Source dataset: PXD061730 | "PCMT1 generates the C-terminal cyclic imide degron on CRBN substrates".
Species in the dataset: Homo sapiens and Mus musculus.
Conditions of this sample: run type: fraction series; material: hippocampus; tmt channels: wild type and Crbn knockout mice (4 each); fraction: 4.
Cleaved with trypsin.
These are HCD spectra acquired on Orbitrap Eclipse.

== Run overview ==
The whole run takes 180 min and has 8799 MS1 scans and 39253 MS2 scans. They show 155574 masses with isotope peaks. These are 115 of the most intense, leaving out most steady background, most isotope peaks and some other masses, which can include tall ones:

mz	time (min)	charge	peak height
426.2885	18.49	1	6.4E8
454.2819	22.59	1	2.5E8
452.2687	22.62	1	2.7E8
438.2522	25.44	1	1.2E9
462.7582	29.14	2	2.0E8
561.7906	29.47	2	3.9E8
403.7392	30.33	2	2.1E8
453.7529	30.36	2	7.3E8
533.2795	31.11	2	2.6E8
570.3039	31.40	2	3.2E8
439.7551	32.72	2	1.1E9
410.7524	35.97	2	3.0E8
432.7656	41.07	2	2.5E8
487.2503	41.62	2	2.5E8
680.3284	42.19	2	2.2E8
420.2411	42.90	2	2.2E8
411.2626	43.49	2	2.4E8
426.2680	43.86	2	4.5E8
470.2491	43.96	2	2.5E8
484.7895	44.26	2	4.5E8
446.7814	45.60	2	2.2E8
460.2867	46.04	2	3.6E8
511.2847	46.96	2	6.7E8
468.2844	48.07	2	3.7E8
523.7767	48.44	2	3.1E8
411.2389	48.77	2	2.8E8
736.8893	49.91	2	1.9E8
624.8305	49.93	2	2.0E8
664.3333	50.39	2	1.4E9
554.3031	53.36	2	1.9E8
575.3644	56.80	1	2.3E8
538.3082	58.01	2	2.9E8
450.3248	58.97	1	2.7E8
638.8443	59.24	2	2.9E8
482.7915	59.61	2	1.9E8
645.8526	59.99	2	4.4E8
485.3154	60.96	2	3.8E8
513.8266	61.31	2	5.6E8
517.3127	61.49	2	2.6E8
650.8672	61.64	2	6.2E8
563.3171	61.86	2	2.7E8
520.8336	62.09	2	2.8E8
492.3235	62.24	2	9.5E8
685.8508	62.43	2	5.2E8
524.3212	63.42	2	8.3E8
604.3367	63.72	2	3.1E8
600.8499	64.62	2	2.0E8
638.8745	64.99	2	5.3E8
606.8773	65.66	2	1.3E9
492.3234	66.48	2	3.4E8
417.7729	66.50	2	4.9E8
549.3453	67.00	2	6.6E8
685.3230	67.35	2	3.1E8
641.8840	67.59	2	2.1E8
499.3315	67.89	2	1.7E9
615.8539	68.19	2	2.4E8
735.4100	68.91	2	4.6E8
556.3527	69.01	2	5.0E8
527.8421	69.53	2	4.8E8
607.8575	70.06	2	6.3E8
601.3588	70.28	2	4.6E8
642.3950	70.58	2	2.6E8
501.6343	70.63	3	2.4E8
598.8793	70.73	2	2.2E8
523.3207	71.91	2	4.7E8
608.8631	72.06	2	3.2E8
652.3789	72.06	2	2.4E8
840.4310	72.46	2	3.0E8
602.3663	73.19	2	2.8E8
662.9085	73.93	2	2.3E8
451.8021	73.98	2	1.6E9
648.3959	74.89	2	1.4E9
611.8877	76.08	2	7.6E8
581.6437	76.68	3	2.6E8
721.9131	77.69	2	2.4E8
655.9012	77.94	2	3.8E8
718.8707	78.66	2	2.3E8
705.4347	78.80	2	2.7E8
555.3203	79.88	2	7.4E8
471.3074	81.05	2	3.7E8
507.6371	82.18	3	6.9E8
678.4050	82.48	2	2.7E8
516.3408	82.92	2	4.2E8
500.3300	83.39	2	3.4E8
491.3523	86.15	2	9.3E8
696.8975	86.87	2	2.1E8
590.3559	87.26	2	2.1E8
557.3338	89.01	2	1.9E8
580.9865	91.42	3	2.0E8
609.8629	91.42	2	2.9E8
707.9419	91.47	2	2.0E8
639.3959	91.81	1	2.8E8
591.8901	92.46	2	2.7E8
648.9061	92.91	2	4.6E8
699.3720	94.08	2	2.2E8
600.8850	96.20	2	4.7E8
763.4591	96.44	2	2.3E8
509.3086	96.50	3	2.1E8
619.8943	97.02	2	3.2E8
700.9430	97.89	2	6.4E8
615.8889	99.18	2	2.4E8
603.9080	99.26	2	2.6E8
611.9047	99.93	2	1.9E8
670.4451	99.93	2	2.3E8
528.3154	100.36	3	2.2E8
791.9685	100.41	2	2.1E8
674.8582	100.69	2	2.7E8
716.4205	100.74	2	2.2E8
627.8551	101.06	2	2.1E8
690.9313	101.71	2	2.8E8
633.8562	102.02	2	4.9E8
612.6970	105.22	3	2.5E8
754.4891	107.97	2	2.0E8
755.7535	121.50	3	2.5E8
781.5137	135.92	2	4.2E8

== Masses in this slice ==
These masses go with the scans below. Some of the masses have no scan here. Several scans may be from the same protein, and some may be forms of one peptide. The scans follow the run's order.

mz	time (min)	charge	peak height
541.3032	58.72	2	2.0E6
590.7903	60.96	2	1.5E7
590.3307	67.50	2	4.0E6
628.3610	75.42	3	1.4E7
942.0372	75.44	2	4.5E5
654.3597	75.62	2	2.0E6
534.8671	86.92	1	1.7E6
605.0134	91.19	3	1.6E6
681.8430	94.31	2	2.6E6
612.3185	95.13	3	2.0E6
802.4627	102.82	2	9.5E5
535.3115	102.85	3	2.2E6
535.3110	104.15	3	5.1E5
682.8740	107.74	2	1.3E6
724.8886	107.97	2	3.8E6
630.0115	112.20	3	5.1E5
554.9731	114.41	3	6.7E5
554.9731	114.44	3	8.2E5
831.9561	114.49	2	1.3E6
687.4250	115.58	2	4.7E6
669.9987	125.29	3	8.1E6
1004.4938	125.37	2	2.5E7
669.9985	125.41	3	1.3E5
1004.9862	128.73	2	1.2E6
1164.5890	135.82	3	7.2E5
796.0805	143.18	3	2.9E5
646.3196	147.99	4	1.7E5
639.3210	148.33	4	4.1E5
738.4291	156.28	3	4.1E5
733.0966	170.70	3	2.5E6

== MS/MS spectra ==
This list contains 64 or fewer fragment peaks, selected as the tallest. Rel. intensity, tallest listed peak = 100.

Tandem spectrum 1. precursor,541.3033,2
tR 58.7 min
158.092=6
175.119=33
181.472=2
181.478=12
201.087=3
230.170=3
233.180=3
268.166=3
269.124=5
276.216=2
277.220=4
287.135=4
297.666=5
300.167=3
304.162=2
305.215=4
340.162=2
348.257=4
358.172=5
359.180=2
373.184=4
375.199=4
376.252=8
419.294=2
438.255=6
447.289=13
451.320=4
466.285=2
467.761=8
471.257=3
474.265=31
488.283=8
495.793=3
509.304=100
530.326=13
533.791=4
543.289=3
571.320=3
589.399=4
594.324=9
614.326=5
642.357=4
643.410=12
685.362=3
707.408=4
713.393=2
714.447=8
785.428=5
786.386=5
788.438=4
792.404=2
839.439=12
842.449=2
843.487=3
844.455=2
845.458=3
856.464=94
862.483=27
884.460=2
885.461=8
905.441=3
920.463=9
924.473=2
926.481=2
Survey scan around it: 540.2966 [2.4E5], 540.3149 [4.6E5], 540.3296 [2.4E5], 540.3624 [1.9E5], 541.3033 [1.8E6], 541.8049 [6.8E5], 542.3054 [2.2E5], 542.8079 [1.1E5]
Peak identities:
175.119  y1+ +R
304.162  y2+ +E
375.199  y3+ +A
488.283  y4+ +L
376.252  b1+ +(tmtpro)-A
447.289  b2+ +A
594.324  b3+ +M(ox)
707.408  b4+ +L
158.092  y1-NH3+
287.135  y2-NH3+
358.172  y3-NH3+
471.257  y4-NH3+
571.320  y5-CH4SO+
642.357  y6-CH4SO+
530.326  b3-CH4SO+
643.410  b4-CH4SO+
714.447  b5-CH4SO+
843.487  b6-CH4SO+
348.257  a1+
419.294  a2+
509.304  parent-CH4SO++
305.215  intact tag
Best hit: (tmtpro)-AAM(ox)LAER (prob. 0.99)
Source protein: Dynamin-3 (Dnm3, Q8BZ98)

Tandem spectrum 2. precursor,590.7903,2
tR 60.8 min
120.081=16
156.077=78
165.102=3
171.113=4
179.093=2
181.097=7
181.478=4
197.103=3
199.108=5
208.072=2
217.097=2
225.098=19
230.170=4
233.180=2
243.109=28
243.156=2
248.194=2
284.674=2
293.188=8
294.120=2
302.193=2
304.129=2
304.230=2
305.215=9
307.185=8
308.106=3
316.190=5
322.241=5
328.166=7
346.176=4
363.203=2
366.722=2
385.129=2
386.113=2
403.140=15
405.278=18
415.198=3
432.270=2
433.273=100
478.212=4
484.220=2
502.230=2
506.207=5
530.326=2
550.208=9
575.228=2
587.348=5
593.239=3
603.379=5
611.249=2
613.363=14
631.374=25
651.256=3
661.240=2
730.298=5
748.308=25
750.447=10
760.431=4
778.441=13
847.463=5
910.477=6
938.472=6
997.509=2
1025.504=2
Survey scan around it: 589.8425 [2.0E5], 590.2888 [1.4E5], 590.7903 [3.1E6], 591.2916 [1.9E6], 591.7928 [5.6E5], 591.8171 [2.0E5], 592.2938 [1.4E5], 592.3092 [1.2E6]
Peak identities:
156.077  y1+ +H
243.109  y2+ +S
403.140  y3+ +C(cam)
550.208  y4+ +F
651.256  y5+ +T
748.308  y6+ +P
433.273  b1+ +(tmtpro)-Q
530.326  b2+ +P
631.374  b3+ +T
778.441  b4+ +F
938.472  b5+ +C(cam)
1025.504  b6+ +S
225.098  y2-H2O+
385.129  y3-H2O+
730.298  y6-H2O+
613.363  b3-H2O+
760.431  b4-H2O+
405.278  a1+
603.379  a3+
750.447  a4+
910.477  a5+
997.509  a6+
171.113  int PT-CO
181.097  int PT-H2O
199.108  int PT
308.106  int FC(cam)
328.166  int PTF-H2O
346.176  int PTF
506.207  int PTFC(cam)
593.239  int PTFC(cam)S
120.081  imm. F
305.215  intact tag
Best hit: (tmtpro)-QPTFC(cam)SH (prob. 0.99)
Source protein: Protein kinase C gamma type (Prkcg, P63318) (or a close relative)

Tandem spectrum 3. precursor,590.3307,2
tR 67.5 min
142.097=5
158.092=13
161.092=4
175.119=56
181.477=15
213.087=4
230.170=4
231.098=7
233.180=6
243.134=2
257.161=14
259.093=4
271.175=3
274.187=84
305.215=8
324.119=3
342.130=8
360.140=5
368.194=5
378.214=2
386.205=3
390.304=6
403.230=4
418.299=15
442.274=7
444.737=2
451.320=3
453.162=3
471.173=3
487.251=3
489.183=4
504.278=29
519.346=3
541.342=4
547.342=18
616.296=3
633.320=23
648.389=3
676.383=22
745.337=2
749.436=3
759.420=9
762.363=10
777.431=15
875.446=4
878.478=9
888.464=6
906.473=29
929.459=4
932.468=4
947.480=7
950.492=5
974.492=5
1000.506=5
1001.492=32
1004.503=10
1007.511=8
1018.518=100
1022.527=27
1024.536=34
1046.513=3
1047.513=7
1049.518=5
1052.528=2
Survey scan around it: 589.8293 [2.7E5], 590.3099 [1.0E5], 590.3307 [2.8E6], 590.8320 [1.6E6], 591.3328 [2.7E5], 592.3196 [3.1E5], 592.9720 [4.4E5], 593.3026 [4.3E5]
Peak identities:
175.119  y1+ +R
274.187  y2+ +V
403.230  y3+ +E
504.278  y4+ +T
633.320  y5+ +E
762.363  y6+ +E
418.299  b1+ +(tmtpro)-L
547.342  b2+ +E
676.383  b3+ +E
777.431  b4+ +T
906.473  b5+ +E
158.092  y1-NH3+
257.161  y2-NH3+
386.205  y3-NH3+
487.251  y4-NH3+
616.296  y5-NH3+
745.337  y6-NH3+
759.420  b4-H2O+
888.464  b5-H2O+
390.304  a1+
519.346  a2+
648.389  a3+
749.436  a4+
878.478  a5+
213.087  int ET-H2O
231.098  int ET
259.093  int EE
342.130  int EET-H2O
360.140  int EET
489.183  int EETE
305.215  intact tag
Best hit: (tmtpro)-LEETEVR (prob. 0.99)
Source protein: Cell cycle and apoptosis regulator protein 2 (Ccar2, Q8VDP4)

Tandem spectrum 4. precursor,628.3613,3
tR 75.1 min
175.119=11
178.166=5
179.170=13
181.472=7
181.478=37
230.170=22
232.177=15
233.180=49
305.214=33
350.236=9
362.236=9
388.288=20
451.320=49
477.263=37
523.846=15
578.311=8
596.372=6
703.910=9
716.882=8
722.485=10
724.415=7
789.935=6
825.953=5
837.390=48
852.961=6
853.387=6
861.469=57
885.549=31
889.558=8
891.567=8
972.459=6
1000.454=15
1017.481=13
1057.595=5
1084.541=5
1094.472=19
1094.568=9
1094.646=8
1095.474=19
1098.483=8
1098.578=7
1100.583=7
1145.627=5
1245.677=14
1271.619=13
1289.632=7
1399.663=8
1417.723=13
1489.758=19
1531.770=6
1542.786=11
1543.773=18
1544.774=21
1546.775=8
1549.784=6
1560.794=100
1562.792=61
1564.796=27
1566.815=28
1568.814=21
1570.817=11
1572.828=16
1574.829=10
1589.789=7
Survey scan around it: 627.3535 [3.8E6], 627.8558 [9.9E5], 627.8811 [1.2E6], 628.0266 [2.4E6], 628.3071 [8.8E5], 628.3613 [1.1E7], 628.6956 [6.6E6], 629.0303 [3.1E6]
Peak identities:
451.320  y1+ +K(tmtpro)
523.846  y3++ +YK(tmtpro)
703.910  y7++
362.236  b1+ +(tmtpro)-G
477.263  b2+ +D
578.311  b3+ +T
837.390  b6+ +SGD
1000.454  b7+ +Y
716.882  b8++ +K(tmtpro)
972.459  a7+
305.214  intact tag
Best hit: (tmtpro)-GDTSGDYK(tmtpro)K(tmtpro) (prob. 0.99)
Source protein: Annexin A5 (Anxa5, P48036)

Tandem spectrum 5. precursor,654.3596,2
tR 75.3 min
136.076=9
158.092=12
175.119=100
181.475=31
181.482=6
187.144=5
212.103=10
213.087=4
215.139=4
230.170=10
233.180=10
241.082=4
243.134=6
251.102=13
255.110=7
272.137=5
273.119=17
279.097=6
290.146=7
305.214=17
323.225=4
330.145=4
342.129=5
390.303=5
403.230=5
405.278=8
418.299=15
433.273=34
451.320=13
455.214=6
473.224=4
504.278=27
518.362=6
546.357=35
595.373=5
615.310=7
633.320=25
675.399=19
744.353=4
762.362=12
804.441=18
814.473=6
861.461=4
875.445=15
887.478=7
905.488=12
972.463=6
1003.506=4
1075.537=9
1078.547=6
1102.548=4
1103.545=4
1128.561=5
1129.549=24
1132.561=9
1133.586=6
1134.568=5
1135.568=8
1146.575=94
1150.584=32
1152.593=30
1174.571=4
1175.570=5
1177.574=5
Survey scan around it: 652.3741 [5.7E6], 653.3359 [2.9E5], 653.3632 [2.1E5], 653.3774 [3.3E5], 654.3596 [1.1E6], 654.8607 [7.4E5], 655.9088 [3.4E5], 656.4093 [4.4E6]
Peak identities:
175.119  y1+ +R
290.146  y2+ +D
403.230  y3+ +I
504.278  y4+ +T
633.320  y5+ +E
762.362  y6+ +E
875.445  y7+ +I
433.273  b1+ +(tmtpro)-Q
546.357  b2+ +I
675.399  b3+ +E
804.441  b4+ +E
905.488  b5+ +T
158.092  y1-NH3+
272.137  y2-H2O+
273.119  y2-NH3+
615.310  y5-H2O+
744.353  y6-H2O+
887.478  b5-H2O+
405.278  a1+
518.362  a2+
187.144  int TI-CO
215.139  int TI
243.134  int IE
473.224  int IEET
305.214  intact tag
Best hit: (tmtpro)-QIEETIDR (prob. 0.99)
Source protein: Annexin A5 (Anxa5, P48036)

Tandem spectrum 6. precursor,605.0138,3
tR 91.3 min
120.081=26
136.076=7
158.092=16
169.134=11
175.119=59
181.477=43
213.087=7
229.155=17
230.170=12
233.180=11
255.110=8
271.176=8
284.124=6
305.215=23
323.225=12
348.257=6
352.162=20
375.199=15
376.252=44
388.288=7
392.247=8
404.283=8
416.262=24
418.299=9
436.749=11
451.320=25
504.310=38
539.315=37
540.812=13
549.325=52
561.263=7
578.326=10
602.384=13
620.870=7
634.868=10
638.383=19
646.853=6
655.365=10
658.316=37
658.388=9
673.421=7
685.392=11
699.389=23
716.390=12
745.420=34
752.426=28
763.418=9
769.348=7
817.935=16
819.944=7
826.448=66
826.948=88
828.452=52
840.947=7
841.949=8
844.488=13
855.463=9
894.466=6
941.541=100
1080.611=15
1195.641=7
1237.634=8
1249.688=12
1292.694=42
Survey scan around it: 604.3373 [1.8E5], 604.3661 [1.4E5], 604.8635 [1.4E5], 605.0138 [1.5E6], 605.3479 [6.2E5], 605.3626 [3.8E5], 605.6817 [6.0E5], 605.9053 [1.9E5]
Peak identities:
175.119  y1+ +R
416.262  y3+ +QL
658.388  y5+ +LE
745.420  y6+ +S
844.488  y7+ +V
941.541  y8+ +P
549.325  y9++ +R
655.365  y11++ +PD
376.252  b1+ +(tmtpro)-A
504.310  b2+ +Q
716.390  b4+ +PD
436.749  b5++ +R
578.326  b8++ +PVS
634.868  b9++ +L
699.389  b10++ +E
763.418  b11++ +Q
158.092  y1-NH3+
271.176  y2-NH3+
1080.611  y9-NH3+
540.812  y9-NH3++
1195.641  y10-NH3+
1292.694  y11-NH3+
646.853  y11-NH3++
855.463  b5-NH3+
348.257  a1+
213.087  int PD
305.215  intact tag
Best hit: (tmtpro)-AQPDRPVSLEQLR (prob. 0.99)
Source protein: Acireductone dioxygenase (Adi1, Q99JT9)

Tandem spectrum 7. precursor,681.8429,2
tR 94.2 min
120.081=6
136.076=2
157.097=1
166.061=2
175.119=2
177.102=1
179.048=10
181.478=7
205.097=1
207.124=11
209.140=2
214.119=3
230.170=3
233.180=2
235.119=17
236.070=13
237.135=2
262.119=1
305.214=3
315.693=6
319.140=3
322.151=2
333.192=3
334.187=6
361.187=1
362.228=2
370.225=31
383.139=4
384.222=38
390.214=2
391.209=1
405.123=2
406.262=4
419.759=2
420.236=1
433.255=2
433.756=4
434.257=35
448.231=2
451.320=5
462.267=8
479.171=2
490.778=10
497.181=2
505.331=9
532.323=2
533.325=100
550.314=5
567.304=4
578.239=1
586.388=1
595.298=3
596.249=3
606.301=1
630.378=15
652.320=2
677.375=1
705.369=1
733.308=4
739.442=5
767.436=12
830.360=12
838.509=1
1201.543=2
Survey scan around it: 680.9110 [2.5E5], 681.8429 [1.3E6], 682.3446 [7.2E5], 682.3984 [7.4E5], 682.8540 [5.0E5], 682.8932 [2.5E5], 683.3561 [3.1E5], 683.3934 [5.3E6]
Peak identities:
179.048  y1+ +C(cam)
236.070  y2+ +G
383.139  y3+ +F
497.181  y5+ +GG
596.249  y6+ +V
733.308  y7+ +H
830.360  y8+ +P
434.257  b1+ +(tmtpro)-E
533.325  b2+ +V
630.378  b3+ +P
767.436  b4+ +H
433.756  b5++ +V
462.267  b6++ +G
490.778  b7++ +G
406.262  a1+
505.331  a2+
739.442  a4+
157.097  int VG
177.102  int GF-CO
205.097  int GF
207.124  int PH-CO
209.140  int HV-CO
214.119  int VGG
235.119  int PH
237.135  int HV
262.119  int GGF
319.140  int GGFG
334.187  int VPH
361.187  int VGGF
391.209  int PHVG
433.255  int VPHV
448.231  int PHVGG
595.298  int PHVGGF
120.081  imm. F
305.214  intact tag
Best hit: (tmtpro)-EVPHVGGFGC(cam) (prob. 0.99)
Source protein: Calcium-transporting ATPase (Atp2b3, A2ALL9)

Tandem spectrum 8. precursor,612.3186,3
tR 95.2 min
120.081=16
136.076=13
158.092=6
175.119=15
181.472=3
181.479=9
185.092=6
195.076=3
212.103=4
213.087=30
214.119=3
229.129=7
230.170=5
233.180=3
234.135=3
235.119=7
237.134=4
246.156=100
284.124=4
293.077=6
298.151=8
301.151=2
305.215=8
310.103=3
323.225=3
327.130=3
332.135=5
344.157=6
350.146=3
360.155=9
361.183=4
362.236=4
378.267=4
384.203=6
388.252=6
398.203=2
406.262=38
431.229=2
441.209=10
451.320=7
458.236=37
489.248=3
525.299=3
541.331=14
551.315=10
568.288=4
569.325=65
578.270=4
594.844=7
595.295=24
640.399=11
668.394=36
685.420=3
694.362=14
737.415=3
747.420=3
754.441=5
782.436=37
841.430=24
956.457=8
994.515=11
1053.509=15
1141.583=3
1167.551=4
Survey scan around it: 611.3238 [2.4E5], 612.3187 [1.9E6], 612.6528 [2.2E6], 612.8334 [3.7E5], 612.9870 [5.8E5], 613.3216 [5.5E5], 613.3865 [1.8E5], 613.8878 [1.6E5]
Peak identities:
175.119  y1+ +R
246.156  y2+ +A
361.183  y3+ +D
458.236  y4+ +P
595.295  y5+ +H
298.151  y5++
694.362  y6+ +V
841.430  y7+ +F
956.457  y8+ +D
1053.509  y9+ +P
1167.551  y10+ +N
406.262  b1+ +(tmtpro)-T
569.325  b2+ +Y
668.394  b3+ +V
782.436  b4+ +N
994.515  b6+ +PD
1141.583  b7+ +F
158.092  y1-NH3+
229.129  y2-NH3+
344.157  y3-NH3+
441.209  y4-NH3+
578.270  y5-NH3+
551.315  b2-H2O+
378.267  a1+
541.331  a2+
640.399  a3+
754.441  a4+
185.092  int PD-CO
212.103  int NP
213.087  int PD
214.119  int VN
235.119  int HP
237.134  int VH
284.124  int PDA
327.130  int NPD
350.146  int HPD
360.155  int PDF
384.203  int FVH
120.081  imm. F
136.076  imm. Y
305.215  intact tag
Best hit: (tmtpro)-TYVNPDFVHPDAR (prob. 0.99)
Source protein: Protein kinase C gamma type (Prkcg, P63318)

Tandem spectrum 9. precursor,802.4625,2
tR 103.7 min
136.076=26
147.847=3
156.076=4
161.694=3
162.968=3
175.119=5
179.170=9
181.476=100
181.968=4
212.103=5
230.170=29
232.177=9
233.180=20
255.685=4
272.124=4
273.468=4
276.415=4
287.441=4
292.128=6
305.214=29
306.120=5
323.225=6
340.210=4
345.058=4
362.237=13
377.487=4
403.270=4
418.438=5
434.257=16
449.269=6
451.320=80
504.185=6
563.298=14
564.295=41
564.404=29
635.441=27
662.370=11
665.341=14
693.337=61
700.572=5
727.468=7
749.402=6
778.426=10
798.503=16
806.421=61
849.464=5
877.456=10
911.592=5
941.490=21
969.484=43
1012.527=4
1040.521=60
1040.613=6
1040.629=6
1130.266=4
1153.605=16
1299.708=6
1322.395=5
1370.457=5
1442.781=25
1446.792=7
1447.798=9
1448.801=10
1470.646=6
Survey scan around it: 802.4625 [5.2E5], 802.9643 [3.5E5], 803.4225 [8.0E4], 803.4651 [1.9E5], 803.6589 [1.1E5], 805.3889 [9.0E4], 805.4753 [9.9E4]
Peak identities:
451.320  y1+ +K(tmtpro)
564.404  y2+ +I
635.441  y3+ +A
798.503  y4+ +Y
911.592  y5+ +L
1040.629  y6+ +E
362.237  b1+ +(tmtpro)-G
449.269  b2+ +S
564.295  b3+ +D
693.337  b4+ +E
806.421  b5+ +L
969.484  b6+ +Y
1040.521  b7+ +A
1153.605  b8+ +I
665.341  a4+
778.426  a5+
941.490  a6+
1012.527  a7+
136.076  imm. Y
305.214  intact tag
Best hit: (tmtpro)-GSDELYAIK(tmtpro) (prob. 0.99)
Source protein: Protein kinase C gamma type (Prkcg, P63318)

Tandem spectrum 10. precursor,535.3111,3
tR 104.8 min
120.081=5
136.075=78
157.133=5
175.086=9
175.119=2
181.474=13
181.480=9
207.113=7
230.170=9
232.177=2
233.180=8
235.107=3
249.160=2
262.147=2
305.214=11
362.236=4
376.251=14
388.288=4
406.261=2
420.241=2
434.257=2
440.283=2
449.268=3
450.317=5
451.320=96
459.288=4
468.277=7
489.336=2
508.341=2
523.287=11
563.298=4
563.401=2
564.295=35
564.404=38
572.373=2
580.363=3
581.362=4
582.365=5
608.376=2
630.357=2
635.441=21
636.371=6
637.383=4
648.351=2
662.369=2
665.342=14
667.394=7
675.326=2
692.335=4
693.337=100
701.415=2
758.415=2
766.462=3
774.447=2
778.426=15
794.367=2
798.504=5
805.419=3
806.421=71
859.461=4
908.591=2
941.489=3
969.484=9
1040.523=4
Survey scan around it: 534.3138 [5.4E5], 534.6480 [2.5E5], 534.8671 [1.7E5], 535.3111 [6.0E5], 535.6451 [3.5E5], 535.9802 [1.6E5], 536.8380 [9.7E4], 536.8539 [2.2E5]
The same neutral mass as scan 9, at another charge. The peaks in common include that scan's b4+, b5+, b6+, b7+, y1+, y2+, y3+ and y4+.
Peak identities:
451.320  y1+ +K(tmtpro)
564.404  y2+ +I
635.441  y3+ +A
798.504  y4+ +Y
362.236  b1+ +(tmtpro)-G
449.268  b2+ +S
564.295  b3+ +D
693.337  b4+ +E
806.421  b5+ +L
969.484  b6+ +Y
1040.523  b7+ +A
675.326  b4-H2O+
665.342  a4+
778.426  a5+
941.489  a6+
207.113  int YA-CO
235.107  int YA
136.075  imm. Y
305.214  intact tag
Best hit: (tmtpro)-GSDELYAIK(tmtpro) (prob. 0.99)
Source protein: Protein kinase C gamma type (Prkcg, P63318)

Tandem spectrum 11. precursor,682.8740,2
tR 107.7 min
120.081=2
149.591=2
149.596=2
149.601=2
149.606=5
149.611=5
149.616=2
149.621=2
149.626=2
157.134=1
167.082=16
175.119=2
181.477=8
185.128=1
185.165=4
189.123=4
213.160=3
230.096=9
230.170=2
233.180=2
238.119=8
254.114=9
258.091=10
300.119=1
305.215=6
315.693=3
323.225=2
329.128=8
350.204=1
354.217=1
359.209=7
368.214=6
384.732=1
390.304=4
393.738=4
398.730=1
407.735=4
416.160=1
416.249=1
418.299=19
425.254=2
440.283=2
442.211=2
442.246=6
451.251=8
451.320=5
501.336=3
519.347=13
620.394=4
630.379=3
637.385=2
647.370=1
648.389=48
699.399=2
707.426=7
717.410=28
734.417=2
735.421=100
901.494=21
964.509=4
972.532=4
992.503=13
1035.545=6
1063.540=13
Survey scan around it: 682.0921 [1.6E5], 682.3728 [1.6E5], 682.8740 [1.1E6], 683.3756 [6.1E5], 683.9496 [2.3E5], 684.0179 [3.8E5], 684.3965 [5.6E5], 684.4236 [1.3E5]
Peak identities:
189.123  y2+ +VA
418.299  b1+ +(tmtpro)-L
519.347  b2+ +T
648.389  b3+ +E
735.421  b4+ +S
992.503  b6+ +PC(cam)
1063.540  b7+ +A
501.336  b2-H2O+
630.379  b3-H2O+
717.410  b4-H2O+
390.304  a1+
620.394  a3+
707.426  a4+
964.509  a6+
1035.545  a7+
157.134  int AL-CO
185.128  int AL
185.165  int LV-CO
213.160  int LV
230.096  int PC(cam)-CO
258.091  int PC(cam)
329.128  int PC(cam)A
416.160  int SPC(cam)A
442.211  int PC(cam)AL
305.215  intact tag
Best hit: (tmtpro)-LTESPC(cam)ALVA (prob. 0.99)
Source protein: Endoplasmin (Hsp90b1, P08113)

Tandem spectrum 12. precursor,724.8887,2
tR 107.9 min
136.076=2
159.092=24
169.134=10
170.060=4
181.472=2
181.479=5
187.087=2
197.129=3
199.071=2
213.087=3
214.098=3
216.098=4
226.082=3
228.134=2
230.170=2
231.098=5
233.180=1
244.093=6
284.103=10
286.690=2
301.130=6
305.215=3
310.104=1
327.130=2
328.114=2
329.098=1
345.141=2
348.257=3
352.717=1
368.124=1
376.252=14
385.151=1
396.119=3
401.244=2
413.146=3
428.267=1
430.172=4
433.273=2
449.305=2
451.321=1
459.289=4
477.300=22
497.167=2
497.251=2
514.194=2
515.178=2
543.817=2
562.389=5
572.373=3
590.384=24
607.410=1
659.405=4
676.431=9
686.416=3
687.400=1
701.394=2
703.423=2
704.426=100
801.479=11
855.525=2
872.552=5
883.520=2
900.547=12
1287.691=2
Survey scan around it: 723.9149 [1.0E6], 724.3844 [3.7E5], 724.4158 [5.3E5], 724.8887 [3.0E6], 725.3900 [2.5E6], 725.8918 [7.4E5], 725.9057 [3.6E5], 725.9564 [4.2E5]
Peak identities:
376.252  b1+ +(tmtpro)-A
477.300  b2+ +T
590.384  b3+ +L
704.426  b4+ +N
801.479  b5+ +P
900.547  b6+ +V
231.098  y2-H2O+
345.141  y3-H2O+
459.289  b2-H2O+
572.373  b3-H2O+
686.416  b4-H2O+
687.400  b4-NH3+
883.520  b6-NH3+
348.257  a1+
449.305  a2+
562.389  a3+
676.431  a4+
872.552  a6+
169.134  int PV-CO
197.129  int PV
216.098  int NE-CO
226.082  int NE-H2O
228.134  int LN
244.093  int NE
301.130  int WN
430.172  int WNE
497.251  int NPVW
159.092  imm. W
305.215  intact tag
Best hit: (tmtpro)-ATLNPVWNET (prob. 0.99)
Source protein: Protein kinase C gamma type (Prkcg, P63318)

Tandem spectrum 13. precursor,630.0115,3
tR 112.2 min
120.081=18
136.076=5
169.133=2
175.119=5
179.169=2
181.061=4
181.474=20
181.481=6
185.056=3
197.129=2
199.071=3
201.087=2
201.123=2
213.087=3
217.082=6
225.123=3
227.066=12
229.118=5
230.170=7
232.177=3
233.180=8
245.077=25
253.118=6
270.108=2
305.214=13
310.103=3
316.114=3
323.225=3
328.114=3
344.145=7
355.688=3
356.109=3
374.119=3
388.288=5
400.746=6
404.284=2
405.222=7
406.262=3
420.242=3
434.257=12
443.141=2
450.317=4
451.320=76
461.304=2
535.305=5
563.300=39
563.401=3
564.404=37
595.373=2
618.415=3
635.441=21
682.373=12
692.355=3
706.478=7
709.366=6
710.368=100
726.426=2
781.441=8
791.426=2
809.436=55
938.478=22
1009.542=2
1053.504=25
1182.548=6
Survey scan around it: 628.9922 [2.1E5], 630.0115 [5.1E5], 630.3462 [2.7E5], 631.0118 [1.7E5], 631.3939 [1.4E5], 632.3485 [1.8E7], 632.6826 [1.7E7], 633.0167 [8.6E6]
Peak identities:
451.320  y1+ +K(tmtpro)
564.404  y2+ +L
635.441  y3+ +A
706.478  y4+ +A
434.257  b1+ +(tmtpro)-E
563.300  b2+ +E
710.368  b3+ +F
809.436  b4+ +V
938.478  b5+ +E
1053.504  b6+ +D
1182.548  b7+ +E
618.415  y3-NH3+
692.355  b3-H2O+
791.426  b4-H2O+
406.262  a1+
535.305  a2+
682.373  a3+
781.441  a4+
201.087  int EA
201.123  int VE-CO
217.082  int ED-CO
227.066  int ED-H2O
229.118  int VE
245.077  int ED
316.114  int DEA
344.145  int VED
356.109  int EDE-H2O
374.119  int EDE
120.081  imm. F
305.214  intact tag
Best hit: (tmtpro)-EEFVEDEAALK(tmtpro) (prob. 0.99)
Source protein: Protein unc-45 homolog A (Unc45a, Q99KD5)

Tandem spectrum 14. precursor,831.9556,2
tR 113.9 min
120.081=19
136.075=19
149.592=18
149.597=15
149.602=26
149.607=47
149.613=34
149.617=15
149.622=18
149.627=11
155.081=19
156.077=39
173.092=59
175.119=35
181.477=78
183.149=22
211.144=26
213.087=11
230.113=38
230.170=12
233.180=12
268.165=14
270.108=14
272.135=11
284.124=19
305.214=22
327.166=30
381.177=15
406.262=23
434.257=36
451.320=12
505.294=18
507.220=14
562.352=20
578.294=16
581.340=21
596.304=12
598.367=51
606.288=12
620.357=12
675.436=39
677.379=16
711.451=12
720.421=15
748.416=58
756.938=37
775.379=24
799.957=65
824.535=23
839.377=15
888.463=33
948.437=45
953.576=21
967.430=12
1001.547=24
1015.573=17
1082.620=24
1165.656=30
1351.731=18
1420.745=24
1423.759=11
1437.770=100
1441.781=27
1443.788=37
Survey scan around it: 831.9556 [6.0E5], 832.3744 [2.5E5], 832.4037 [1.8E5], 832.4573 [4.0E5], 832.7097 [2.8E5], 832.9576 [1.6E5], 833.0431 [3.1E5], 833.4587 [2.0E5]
Peak identities:
175.119  y1+ +R
598.367  y5+
711.451  y6+ +I
824.535  y7+ +L
953.576  y8+ +E
1082.620  y9+ +E
434.257  b1+ +(tmtpro)-E
839.377  b4+ +M(ox)EE
272.135  y2-NH3+
581.340  y5-NH3+
1165.656  y10-CH4SO+
775.379  b4-CH4SO+
888.463  b5-CH4SO+
1001.547  b6-CH4SO+
406.262  a1+
799.957  parent-CH4SO++
305.214  intact tag
Best hit: (tmtpro)-EM(ox)EELIPLVNR (prob. 0.99)
Source protein: Dynamin-3 (Dnm3, Q8BZ98)

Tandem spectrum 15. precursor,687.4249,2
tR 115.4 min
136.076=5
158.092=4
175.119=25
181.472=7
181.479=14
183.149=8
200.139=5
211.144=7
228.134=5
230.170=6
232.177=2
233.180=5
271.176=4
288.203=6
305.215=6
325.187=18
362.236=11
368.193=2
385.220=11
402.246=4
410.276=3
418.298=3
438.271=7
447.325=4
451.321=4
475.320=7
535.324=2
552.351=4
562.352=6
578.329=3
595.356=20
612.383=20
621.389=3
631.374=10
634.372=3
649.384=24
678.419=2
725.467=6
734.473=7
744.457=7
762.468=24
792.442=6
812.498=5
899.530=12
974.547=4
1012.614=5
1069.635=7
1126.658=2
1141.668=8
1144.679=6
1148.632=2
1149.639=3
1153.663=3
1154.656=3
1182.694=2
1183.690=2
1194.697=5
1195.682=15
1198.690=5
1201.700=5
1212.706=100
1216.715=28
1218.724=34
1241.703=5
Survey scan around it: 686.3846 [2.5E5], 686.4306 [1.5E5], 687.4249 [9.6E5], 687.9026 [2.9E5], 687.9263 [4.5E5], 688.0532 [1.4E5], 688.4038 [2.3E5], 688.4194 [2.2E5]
Peak identities:
175.119  y1+ +R
288.203  y2+ +L
402.246  y3+ +N
612.383  y5+ +PI
725.467  y6+ +I
812.498  y7+ +S
899.530  y8+ +S
1012.614  y9+ +I
362.236  b1+ +(tmtpro)-G
475.320  b2+ +I
562.352  b3+ +S
649.384  b4+ +S
762.468  b5+ +I
158.092  y1-NH3+
271.176  y2-NH3+
385.220  y3-NH3+
595.356  y5-NH3+
631.374  b4-H2O+
744.457  b5-H2O+
1182.694  b9-NH3+
447.325  a2+
621.389  a4+
734.473  a5+
678.419  parent-H2O++
325.187  int PIN
438.271  int IPIN
305.215  intact tag
1183.690  b9-NH3+ iso1
Best hit: (tmtpro)-GISSIPINLR (prob. 0.99)
Source protein: Dynamin-3 (Dnm3, Q8BZ98)

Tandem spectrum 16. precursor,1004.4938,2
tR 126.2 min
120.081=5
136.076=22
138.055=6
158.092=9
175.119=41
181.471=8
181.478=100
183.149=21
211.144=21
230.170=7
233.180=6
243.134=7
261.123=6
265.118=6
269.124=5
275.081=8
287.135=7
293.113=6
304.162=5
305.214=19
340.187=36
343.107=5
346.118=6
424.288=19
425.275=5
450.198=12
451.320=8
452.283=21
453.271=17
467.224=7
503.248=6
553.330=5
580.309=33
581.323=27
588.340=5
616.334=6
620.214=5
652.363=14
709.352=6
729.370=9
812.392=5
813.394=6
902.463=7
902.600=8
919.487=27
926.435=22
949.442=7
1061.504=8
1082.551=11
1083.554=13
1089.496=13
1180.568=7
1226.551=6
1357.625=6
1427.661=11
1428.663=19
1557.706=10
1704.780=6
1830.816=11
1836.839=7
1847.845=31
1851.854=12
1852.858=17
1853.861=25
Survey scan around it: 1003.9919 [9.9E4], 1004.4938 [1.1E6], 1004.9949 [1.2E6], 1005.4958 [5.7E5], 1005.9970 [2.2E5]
Peak identities:
175.119  y1+ +R
304.162  y2+ +E
467.224  y3+ +Y
580.309  y4+ +L
709.352  y5+ +E
919.487  y7+ +PL
1082.551  y8+ +Y
1427.661  y11+ +AC(cam)N
452.283  b1+ +(tmtpro)-F
581.323  b2+ +E
652.363  b3+ +A
812.392  b4+ +C(cam)
926.435  b5+ +N
1089.496  b6+ +Y
158.092  y1-NH3+
287.135  y2-NH3+
450.198  y3-NH3+
902.463  y7-NH3+
424.288  a1+
553.330  a2+
1061.504  a6+
183.149  int PL-CO
211.144  int PL
243.134  int LE
261.123  int YP
265.118  int YE-CO
275.081  int C(cam)N
293.113  int YE
340.187  int PLE
346.118  int AC(cam)N
453.271  int PLEL
503.248  int YPLE
616.334  int PLELY
120.081  imm. F
136.076  imm. Y
305.214  intact tag
1083.554  y8+ iso1
1428.663  y11+ iso1
Best hit: (tmtpro)-FEAC(cam)NYPLELYER (prob. 0.99)
Source protein: Protein kinase C gamma type (Prkcg, P63318)

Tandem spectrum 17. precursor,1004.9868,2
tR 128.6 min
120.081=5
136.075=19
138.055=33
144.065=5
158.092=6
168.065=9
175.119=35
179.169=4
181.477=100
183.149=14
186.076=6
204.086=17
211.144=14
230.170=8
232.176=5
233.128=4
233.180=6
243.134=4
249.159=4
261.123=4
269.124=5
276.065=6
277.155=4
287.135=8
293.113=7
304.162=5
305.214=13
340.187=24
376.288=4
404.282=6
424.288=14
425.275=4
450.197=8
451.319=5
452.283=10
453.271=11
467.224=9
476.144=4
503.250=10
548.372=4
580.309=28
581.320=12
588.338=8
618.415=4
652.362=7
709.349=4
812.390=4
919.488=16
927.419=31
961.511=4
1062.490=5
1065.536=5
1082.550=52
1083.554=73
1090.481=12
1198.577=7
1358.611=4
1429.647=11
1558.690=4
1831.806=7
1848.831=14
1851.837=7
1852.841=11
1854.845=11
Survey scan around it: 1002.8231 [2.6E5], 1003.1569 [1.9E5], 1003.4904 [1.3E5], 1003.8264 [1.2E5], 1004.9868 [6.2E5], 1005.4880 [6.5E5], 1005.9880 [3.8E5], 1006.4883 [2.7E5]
Compared with scan 16, this peptide measures about 0.99 Da heavier. The peaks in common include that scan's b4+, y1+, y2+, y3+, y4+, y5+, y7+ and y8+. Shifted by that mass: scan 16's b5+ to 927.419, b6+ to 1090.481.
Peak identities:
175.119  y1+ +R
304.162  y2+ +E
467.224  y3+ +Y
580.309  y4+ +L
709.349  y5+ +E
919.488  y7+ +PL
1082.550  y8+ +Y
452.283  b1+ +(tmtpro)-F
581.320  b2+ +E
652.362  b3+ +A
812.390  b4+ +C(cam)
927.419  b5+ +N(deam)
1090.481  b6+ +Y
158.092  y1-NH3+
287.135  y2-NH3+
450.197  y3-NH3+
424.288  a1+
1062.490  a6+
340.187  int PLE
453.271  int PLEL
476.144  int EAC(cam)N(deam)
503.250  int YPLE
120.081  imm. F
136.075  imm. Y
305.214  intact tag
Best hit: (tmtpro)-FEAC(cam)N(deam)YPLELYER (prob. 0.99)
Source protein: Protein kinase C gamma type (Prkcg, P63318)

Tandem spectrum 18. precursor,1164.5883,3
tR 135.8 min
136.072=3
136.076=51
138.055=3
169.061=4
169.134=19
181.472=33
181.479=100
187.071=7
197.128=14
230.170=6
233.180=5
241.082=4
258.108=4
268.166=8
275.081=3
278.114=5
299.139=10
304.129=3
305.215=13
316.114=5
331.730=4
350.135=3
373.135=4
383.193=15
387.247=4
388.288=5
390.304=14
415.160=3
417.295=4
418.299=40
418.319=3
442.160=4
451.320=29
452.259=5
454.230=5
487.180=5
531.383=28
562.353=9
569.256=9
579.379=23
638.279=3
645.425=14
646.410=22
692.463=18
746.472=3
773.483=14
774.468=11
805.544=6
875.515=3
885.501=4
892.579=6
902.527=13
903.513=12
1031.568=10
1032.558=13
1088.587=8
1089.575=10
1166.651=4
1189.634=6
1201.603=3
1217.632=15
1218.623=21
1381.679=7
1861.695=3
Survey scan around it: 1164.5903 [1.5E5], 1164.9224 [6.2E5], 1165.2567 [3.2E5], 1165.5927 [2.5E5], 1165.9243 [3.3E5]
Peak identities:
451.320  y1+ +K(tmtpro)
579.379  y2+ +Q
692.463  y3+ +L
805.544  y4+ +L
892.579  y5+ +S
1166.651  y7+ +NC(cam)
418.299  b1+ +(tmtpro)-L
531.383  b2+ +L
646.410  b3+ +N(deam)
774.468  b4+ +Q
903.513  b5+ +E
1032.558  b6+ +E
1089.575  b7+ +G
1218.623  b8+ +E
1381.679  b9+ +Y
562.353  y2-NH3+
885.501  b5-H2O+
390.304  a1+
746.472  a4+
875.515  a5+
169.061  int EG-H2O
169.134  int VP-CO
187.071  int EG
197.128  int VP
258.108  int QE
268.166  int PVA
275.081  int NC(cam)
278.114  int YN
316.114  int EEG
350.135  int GEY
373.135  int N(deam)QE
383.193  int PVAD
454.230  int PVADA
569.256  int PVADAD
136.076  imm. Y
305.215  intact tag
Best hit: (tmtpro)-LLN(deam)QEEGEYYNVPVADADNC(cam)SLLQK(tmtpro) (prob. 0.60) or (tmtpro)-LLNQ(deam)EEGEYYNVPVADADNC(cam)SLLQK(tmtpro) (prob. 0.20)
Source protein: Protein kinase C gamma type (Prkcg, P63318), if the peptide is right

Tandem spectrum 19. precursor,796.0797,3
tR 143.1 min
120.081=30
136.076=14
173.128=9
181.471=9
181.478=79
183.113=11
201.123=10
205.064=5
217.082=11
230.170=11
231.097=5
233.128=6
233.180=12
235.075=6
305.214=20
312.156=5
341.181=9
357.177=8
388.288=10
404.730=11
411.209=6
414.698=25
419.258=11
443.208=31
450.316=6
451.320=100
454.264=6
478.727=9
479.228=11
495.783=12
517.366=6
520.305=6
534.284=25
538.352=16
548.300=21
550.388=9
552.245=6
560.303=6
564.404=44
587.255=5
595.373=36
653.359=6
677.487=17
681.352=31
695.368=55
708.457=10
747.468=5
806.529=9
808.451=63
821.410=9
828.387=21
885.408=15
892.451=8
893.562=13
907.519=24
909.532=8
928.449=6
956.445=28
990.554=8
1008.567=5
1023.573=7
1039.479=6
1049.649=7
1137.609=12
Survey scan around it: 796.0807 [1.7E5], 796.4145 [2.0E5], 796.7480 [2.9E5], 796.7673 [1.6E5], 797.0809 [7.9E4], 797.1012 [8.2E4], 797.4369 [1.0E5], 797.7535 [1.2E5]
Peak identities:
451.320  y1+ +K(tmtpro)
564.404  y2+ +L
677.487  y3+ +L
806.529  y4+ +E
893.562  y5+ +S
1049.649  y7+ +GV
419.258  b1+ +(tmtpro)-N
534.284  b2+ +D
681.352  b3+ +F
828.387  b4+ +M(ox)
885.408  b5+ +G
956.445  b6+ +A
821.410  b5-CH4SO+
892.451  b6-CH4SO+
1039.479  b7-CH4SO+
653.359  a3+
928.449  a6+
120.081  imm. F
305.214  intact tag
Best hit: (tmtpro)-NDFM(ox)GAM(ox)SFGVSELLK(tmtpro) (prob. 0.99)
Source protein: Protein kinase C gamma type (Prkcg, P63318)

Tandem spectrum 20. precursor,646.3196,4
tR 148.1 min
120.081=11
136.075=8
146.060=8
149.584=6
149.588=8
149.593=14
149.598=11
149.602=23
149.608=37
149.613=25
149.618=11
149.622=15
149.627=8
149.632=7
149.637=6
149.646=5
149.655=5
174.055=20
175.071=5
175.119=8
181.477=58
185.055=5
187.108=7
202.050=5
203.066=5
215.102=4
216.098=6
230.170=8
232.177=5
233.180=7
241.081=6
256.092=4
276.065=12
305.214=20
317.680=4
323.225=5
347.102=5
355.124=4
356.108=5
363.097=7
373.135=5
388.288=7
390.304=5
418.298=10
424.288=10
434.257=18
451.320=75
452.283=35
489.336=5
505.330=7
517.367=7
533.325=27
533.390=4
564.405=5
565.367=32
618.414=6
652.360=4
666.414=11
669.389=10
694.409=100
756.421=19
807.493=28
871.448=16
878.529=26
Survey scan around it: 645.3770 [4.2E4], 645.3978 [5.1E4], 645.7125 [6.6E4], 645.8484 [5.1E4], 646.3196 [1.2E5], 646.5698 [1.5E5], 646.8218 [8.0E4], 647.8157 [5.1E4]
Peak identities:
451.320  y1+ +K(tmtpro)
669.389  y2+ +W(diox)
756.421  y3+ +S
871.448  y4+ +D
452.283  b1+ +(tmtpro)-F
565.367  b2+ +L
694.409  b3+ +E
807.493  b4+ +L
878.529  b5+ +A
652.360  y2-NH3+
424.288  a1+
666.414  a3+
175.071  int DS-CO
185.055  int DS-H2O
187.108  int DV-CO
203.066  int DS
215.102  int DV
216.098  int SQ
276.065  int C(cam)D
347.102  int AC(cam)D
355.124  int QED-H2O
363.097  int C(cam)DS
373.135  int QED
120.081  imm. F
305.214  intact tag
Best hit: (tmtpro)-FLELAC(cam)DSQEDVDSW(diox)K(tmtpro) (prob. 0.90)
Source protein: Dynamin-3 (Dnm3, Q8BZ98)

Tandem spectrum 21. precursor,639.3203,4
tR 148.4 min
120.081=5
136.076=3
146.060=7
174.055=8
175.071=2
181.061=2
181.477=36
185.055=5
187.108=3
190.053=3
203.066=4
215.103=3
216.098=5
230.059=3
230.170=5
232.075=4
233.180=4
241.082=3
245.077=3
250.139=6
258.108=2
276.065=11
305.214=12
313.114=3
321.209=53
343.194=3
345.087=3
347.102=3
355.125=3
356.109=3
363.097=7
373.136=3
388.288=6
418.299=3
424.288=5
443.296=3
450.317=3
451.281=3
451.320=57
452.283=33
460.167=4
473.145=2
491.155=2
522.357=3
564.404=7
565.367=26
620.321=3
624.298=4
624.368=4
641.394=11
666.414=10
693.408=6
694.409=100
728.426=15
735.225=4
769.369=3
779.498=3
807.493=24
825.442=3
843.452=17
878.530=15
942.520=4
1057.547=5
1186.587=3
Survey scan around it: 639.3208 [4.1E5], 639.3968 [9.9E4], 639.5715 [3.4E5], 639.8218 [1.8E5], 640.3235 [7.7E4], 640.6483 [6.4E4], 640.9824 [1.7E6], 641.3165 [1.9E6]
Against scan 20, this peptide measures about 28.00 Da lighter. Shared peaks include scan 20's b1+, b2+, b3+, b4+, b5+ and y1+. Shifted by that mass: that scan's y2+ to 641.394, y3+ to 728.426, y4+ to 843.452.
Peak identities:
451.320  y1+ +K(tmtpro)
641.394  y2+ +W(kyn)
728.426  y3+ +S
843.452  y4+ +D
942.520  y5+ +V
1057.547  y6+ +D
1186.587  y7+ +E
452.283  b1+ +(tmtpro)-F
565.367  b2+ +L
694.409  b3+ +E
807.493  b4+ +L
878.530  b5+ +A
624.368  y2-NH3+
825.442  y4-H2O+
424.288  a1+
666.414  a3+
779.498  a4+
175.071  int DS-CO
185.055  int DS-H2O
187.108  int DV-CO
203.066  int DS
215.103  int DV
216.098  int SQ
232.075  int AC(cam)
245.077  int ED
258.108  int QE
276.065  int C(cam)D
345.087  int C(cam)DS-H2O
347.102  int AC(cam)D
355.125  int QED-H2O
363.097  int C(cam)DS
373.136  int QED
460.167  int DSQE
491.155  int C(cam)DSQ
120.081  imm. F
305.214  intact tag
Best hit: (tmtpro)-FLELAC(cam)DSQEDVDSW(kyn)K(tmtpro) (prob. 0.90)
Source protein: Dynamin-3 (Dnm3, Q8BZ98)

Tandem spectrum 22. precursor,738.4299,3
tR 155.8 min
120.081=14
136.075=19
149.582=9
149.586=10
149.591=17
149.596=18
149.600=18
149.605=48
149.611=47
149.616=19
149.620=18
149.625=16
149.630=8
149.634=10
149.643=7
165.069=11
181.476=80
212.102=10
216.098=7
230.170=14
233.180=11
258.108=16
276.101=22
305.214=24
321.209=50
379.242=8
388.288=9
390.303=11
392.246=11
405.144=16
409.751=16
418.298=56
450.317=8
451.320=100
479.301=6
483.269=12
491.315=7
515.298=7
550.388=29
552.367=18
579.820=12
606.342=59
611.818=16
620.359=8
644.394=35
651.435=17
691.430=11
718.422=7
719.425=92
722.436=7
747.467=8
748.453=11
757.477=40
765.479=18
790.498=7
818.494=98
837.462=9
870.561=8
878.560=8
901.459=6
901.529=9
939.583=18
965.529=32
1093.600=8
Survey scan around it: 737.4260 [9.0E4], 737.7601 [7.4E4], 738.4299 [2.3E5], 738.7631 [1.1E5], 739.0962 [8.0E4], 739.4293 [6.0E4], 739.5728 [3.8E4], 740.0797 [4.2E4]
Peak identities:
451.320  y1+ +K(tmtpro)
550.388  y2+ +V
651.435  y3+ +T
765.479  y4+ +N
878.560  y5+ +I
392.246  b1+ +(tmtpro)-S
491.315  b2+ +V
606.342  b3+ +D
719.425  b4+ +L
818.494  b5+ +V
965.529  b6+ +M(ox)
747.467  y4-H2O+
748.453  y4-NH3+
901.529  b6-CH4SO+
691.430  a4+
790.498  a5+
405.144  int M(ox)QE
305.214  intact tag
Best hit: (tmtpro)-SVDLVM(ox)QELINTVK(tmtpro) (prob. 0.99)
Source protein: Dynamin-3 (Dnm3, Q8BZ98)

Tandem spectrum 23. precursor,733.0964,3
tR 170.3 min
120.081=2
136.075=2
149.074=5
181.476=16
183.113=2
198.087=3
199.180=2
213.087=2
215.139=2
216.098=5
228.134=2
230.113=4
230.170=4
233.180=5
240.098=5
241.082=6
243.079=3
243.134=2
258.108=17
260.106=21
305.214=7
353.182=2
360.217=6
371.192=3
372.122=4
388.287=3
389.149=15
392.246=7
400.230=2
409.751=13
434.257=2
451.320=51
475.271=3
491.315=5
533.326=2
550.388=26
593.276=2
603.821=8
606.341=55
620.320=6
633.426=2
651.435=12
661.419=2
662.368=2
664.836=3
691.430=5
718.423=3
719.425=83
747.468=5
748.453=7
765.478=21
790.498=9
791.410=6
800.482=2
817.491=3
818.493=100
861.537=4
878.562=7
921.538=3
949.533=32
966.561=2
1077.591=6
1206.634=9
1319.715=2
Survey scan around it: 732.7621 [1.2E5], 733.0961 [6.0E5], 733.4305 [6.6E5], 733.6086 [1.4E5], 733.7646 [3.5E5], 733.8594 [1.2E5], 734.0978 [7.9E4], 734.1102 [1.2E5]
Relative to scan 22, this peptide measures about 16.00 Da lighter. The peaks in common include scan 22's b3+, b4+, b5+, y1+, y2+, y3+, y4+ and y5+. Moved by the same mass: that scan's b6+ to 949.533.
Peak identities:
451.320  y1+ +K(tmtpro)
550.388  y2+ +V
651.435  y3+ +T
765.478  y4+ +N
878.562  y5+ +I
392.246  b1+ +(tmtpro)-S
491.315  b2+ +V
606.341  b3+ +D
719.425  b4+ +L
818.493  b5+ +V
949.533  b6+ +M
1077.591  b7+ +Q
1206.634  b8+ +E
1319.715  b9+ +L
633.426  y3-H2O+
747.468  y4-H2O+
748.453  y4-NH3+
861.537  y5-NH3+
800.482  b5-H2O+
691.430  a4+
790.498  a5+
921.538  a6+
198.087  int NT-H2O
215.139  int EL-CO
216.098  int NT
228.134  int IN
230.113  int QE-CO
240.098  int QE-H2O
243.134  int EL
258.108  int QE
260.106  int MQ
353.182  int QEL-H2O
371.192  int QEL
389.149  int MQE
305.214  intact tag
Best hit: (tmtpro)-SVDLVMQELINTVK(tmtpro) (prob. 0.99)
Source protein: Dynamin-3 (Dnm3, Q8BZ98)

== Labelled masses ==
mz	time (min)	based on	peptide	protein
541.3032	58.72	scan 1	(tmtpro)-AAM(ox)LAER	Dnm3
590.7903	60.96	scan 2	(tmtpro)-QPTFC(cam)SH	Prkcg (or a close relative)
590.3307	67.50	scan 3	(tmtpro)-LEETEVR	Ccar2
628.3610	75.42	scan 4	(tmtpro)-GDTSGDYK(tmtpro)K(tmtpro)	Anxa5
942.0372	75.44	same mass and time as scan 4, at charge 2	(tmtpro)-GDTSGDYK(tmtpro)K(tmtpro)	Anxa5
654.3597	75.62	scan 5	(tmtpro)-QIEETIDR	Anxa5
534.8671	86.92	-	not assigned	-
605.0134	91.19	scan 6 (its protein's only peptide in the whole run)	(tmtpro)-AQPDRPVSLEQLR	Adi1 (rests on one peptide)
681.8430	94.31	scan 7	(tmtpro)-EVPHVGGFGC(cam)	Atp2b3
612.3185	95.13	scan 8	(tmtpro)-TYVNPDFVHPDAR	Prkcg
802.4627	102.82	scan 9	(tmtpro)-GSDELYAIK(tmtpro)	Prkcg
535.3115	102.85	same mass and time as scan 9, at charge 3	(tmtpro)-GSDELYAIK(tmtpro)	Prkcg
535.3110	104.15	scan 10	(tmtpro)-GSDELYAIK(tmtpro)	Prkcg
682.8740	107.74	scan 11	(tmtpro)-LTESPC(cam)ALVA	Hsp90b1
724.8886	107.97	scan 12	(tmtpro)-ATLNPVWNET	Prkcg
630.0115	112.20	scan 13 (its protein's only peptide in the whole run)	(tmtpro)-EEFVEDEAALK(tmtpro)	Unc45a (rests on one peptide)
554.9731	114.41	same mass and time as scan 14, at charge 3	(tmtpro)-EM(ox)EELIPLVNR	Dnm3
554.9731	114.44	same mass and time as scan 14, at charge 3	(tmtpro)-EM(ox)EELIPLVNR	Dnm3
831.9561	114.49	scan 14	(tmtpro)-EM(ox)EELIPLVNR	Dnm3
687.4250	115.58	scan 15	(tmtpro)-GISSIPINLR	Dnm3
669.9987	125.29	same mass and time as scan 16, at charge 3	(tmtpro)-FEAC(cam)NYPLELYER	Prkcg
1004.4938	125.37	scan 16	(tmtpro)-FEAC(cam)NYPLELYER	Prkcg
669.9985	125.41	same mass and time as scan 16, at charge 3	(tmtpro)-FEAC(cam)NYPLELYER	Prkcg
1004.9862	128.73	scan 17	(tmtpro)-FEAC(cam)N(deam)YPLELYER	Prkcg
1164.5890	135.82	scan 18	(tmtpro)-LLN(deam)QEEGEYYNVPVADADNC(cam)SLLQK(tmtpro) (uncertain)	Prkcg, if the peptide is right
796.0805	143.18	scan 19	(tmtpro)-NDFM(ox)GAM(ox)SFGVSELLK(tmtpro)	Prkcg
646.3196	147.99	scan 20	(tmtpro)-FLELAC(cam)DSQEDVDSW(diox)K(tmtpro)	Dnm3
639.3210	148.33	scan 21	(tmtpro)-FLELAC(cam)DSQEDVDSW(kyn)K(tmtpro)	Dnm3
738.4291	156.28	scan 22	(tmtpro)-SVDLVM(ox)QELINTVK(tmtpro)	Dnm3
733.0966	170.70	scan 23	(tmtpro)-SVDLVMQELINTVK(tmtpro)	Dnm3

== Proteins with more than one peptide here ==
- Scans 1, 14, 15, 20, 21, 22 and 23: 5 peptides of Dynamin-3 (Dnm3, Q8BZ98). These scans cover residues 5-15, 114-123, 250-256, 427-440 and 598-613 of its 863 residues.
- Scans 2, 8, 9, 10, 12, 16, 17 and 19: 6 peptides of Protein kinase C gamma type (Prkcg, P63318). These scans cover residues 45-51, 217-226, 253-268, 302-314, 372-380 and 674-686 of its 697 residues. 1 of the peptides could also come from a close relative. Scan 18 may belong here too.
- Scans 4 and 5: 2 peptides of Annexin A5 (Anxa5, P48036). These scans cover residues 218-225 and 300-308 of its 319 residues.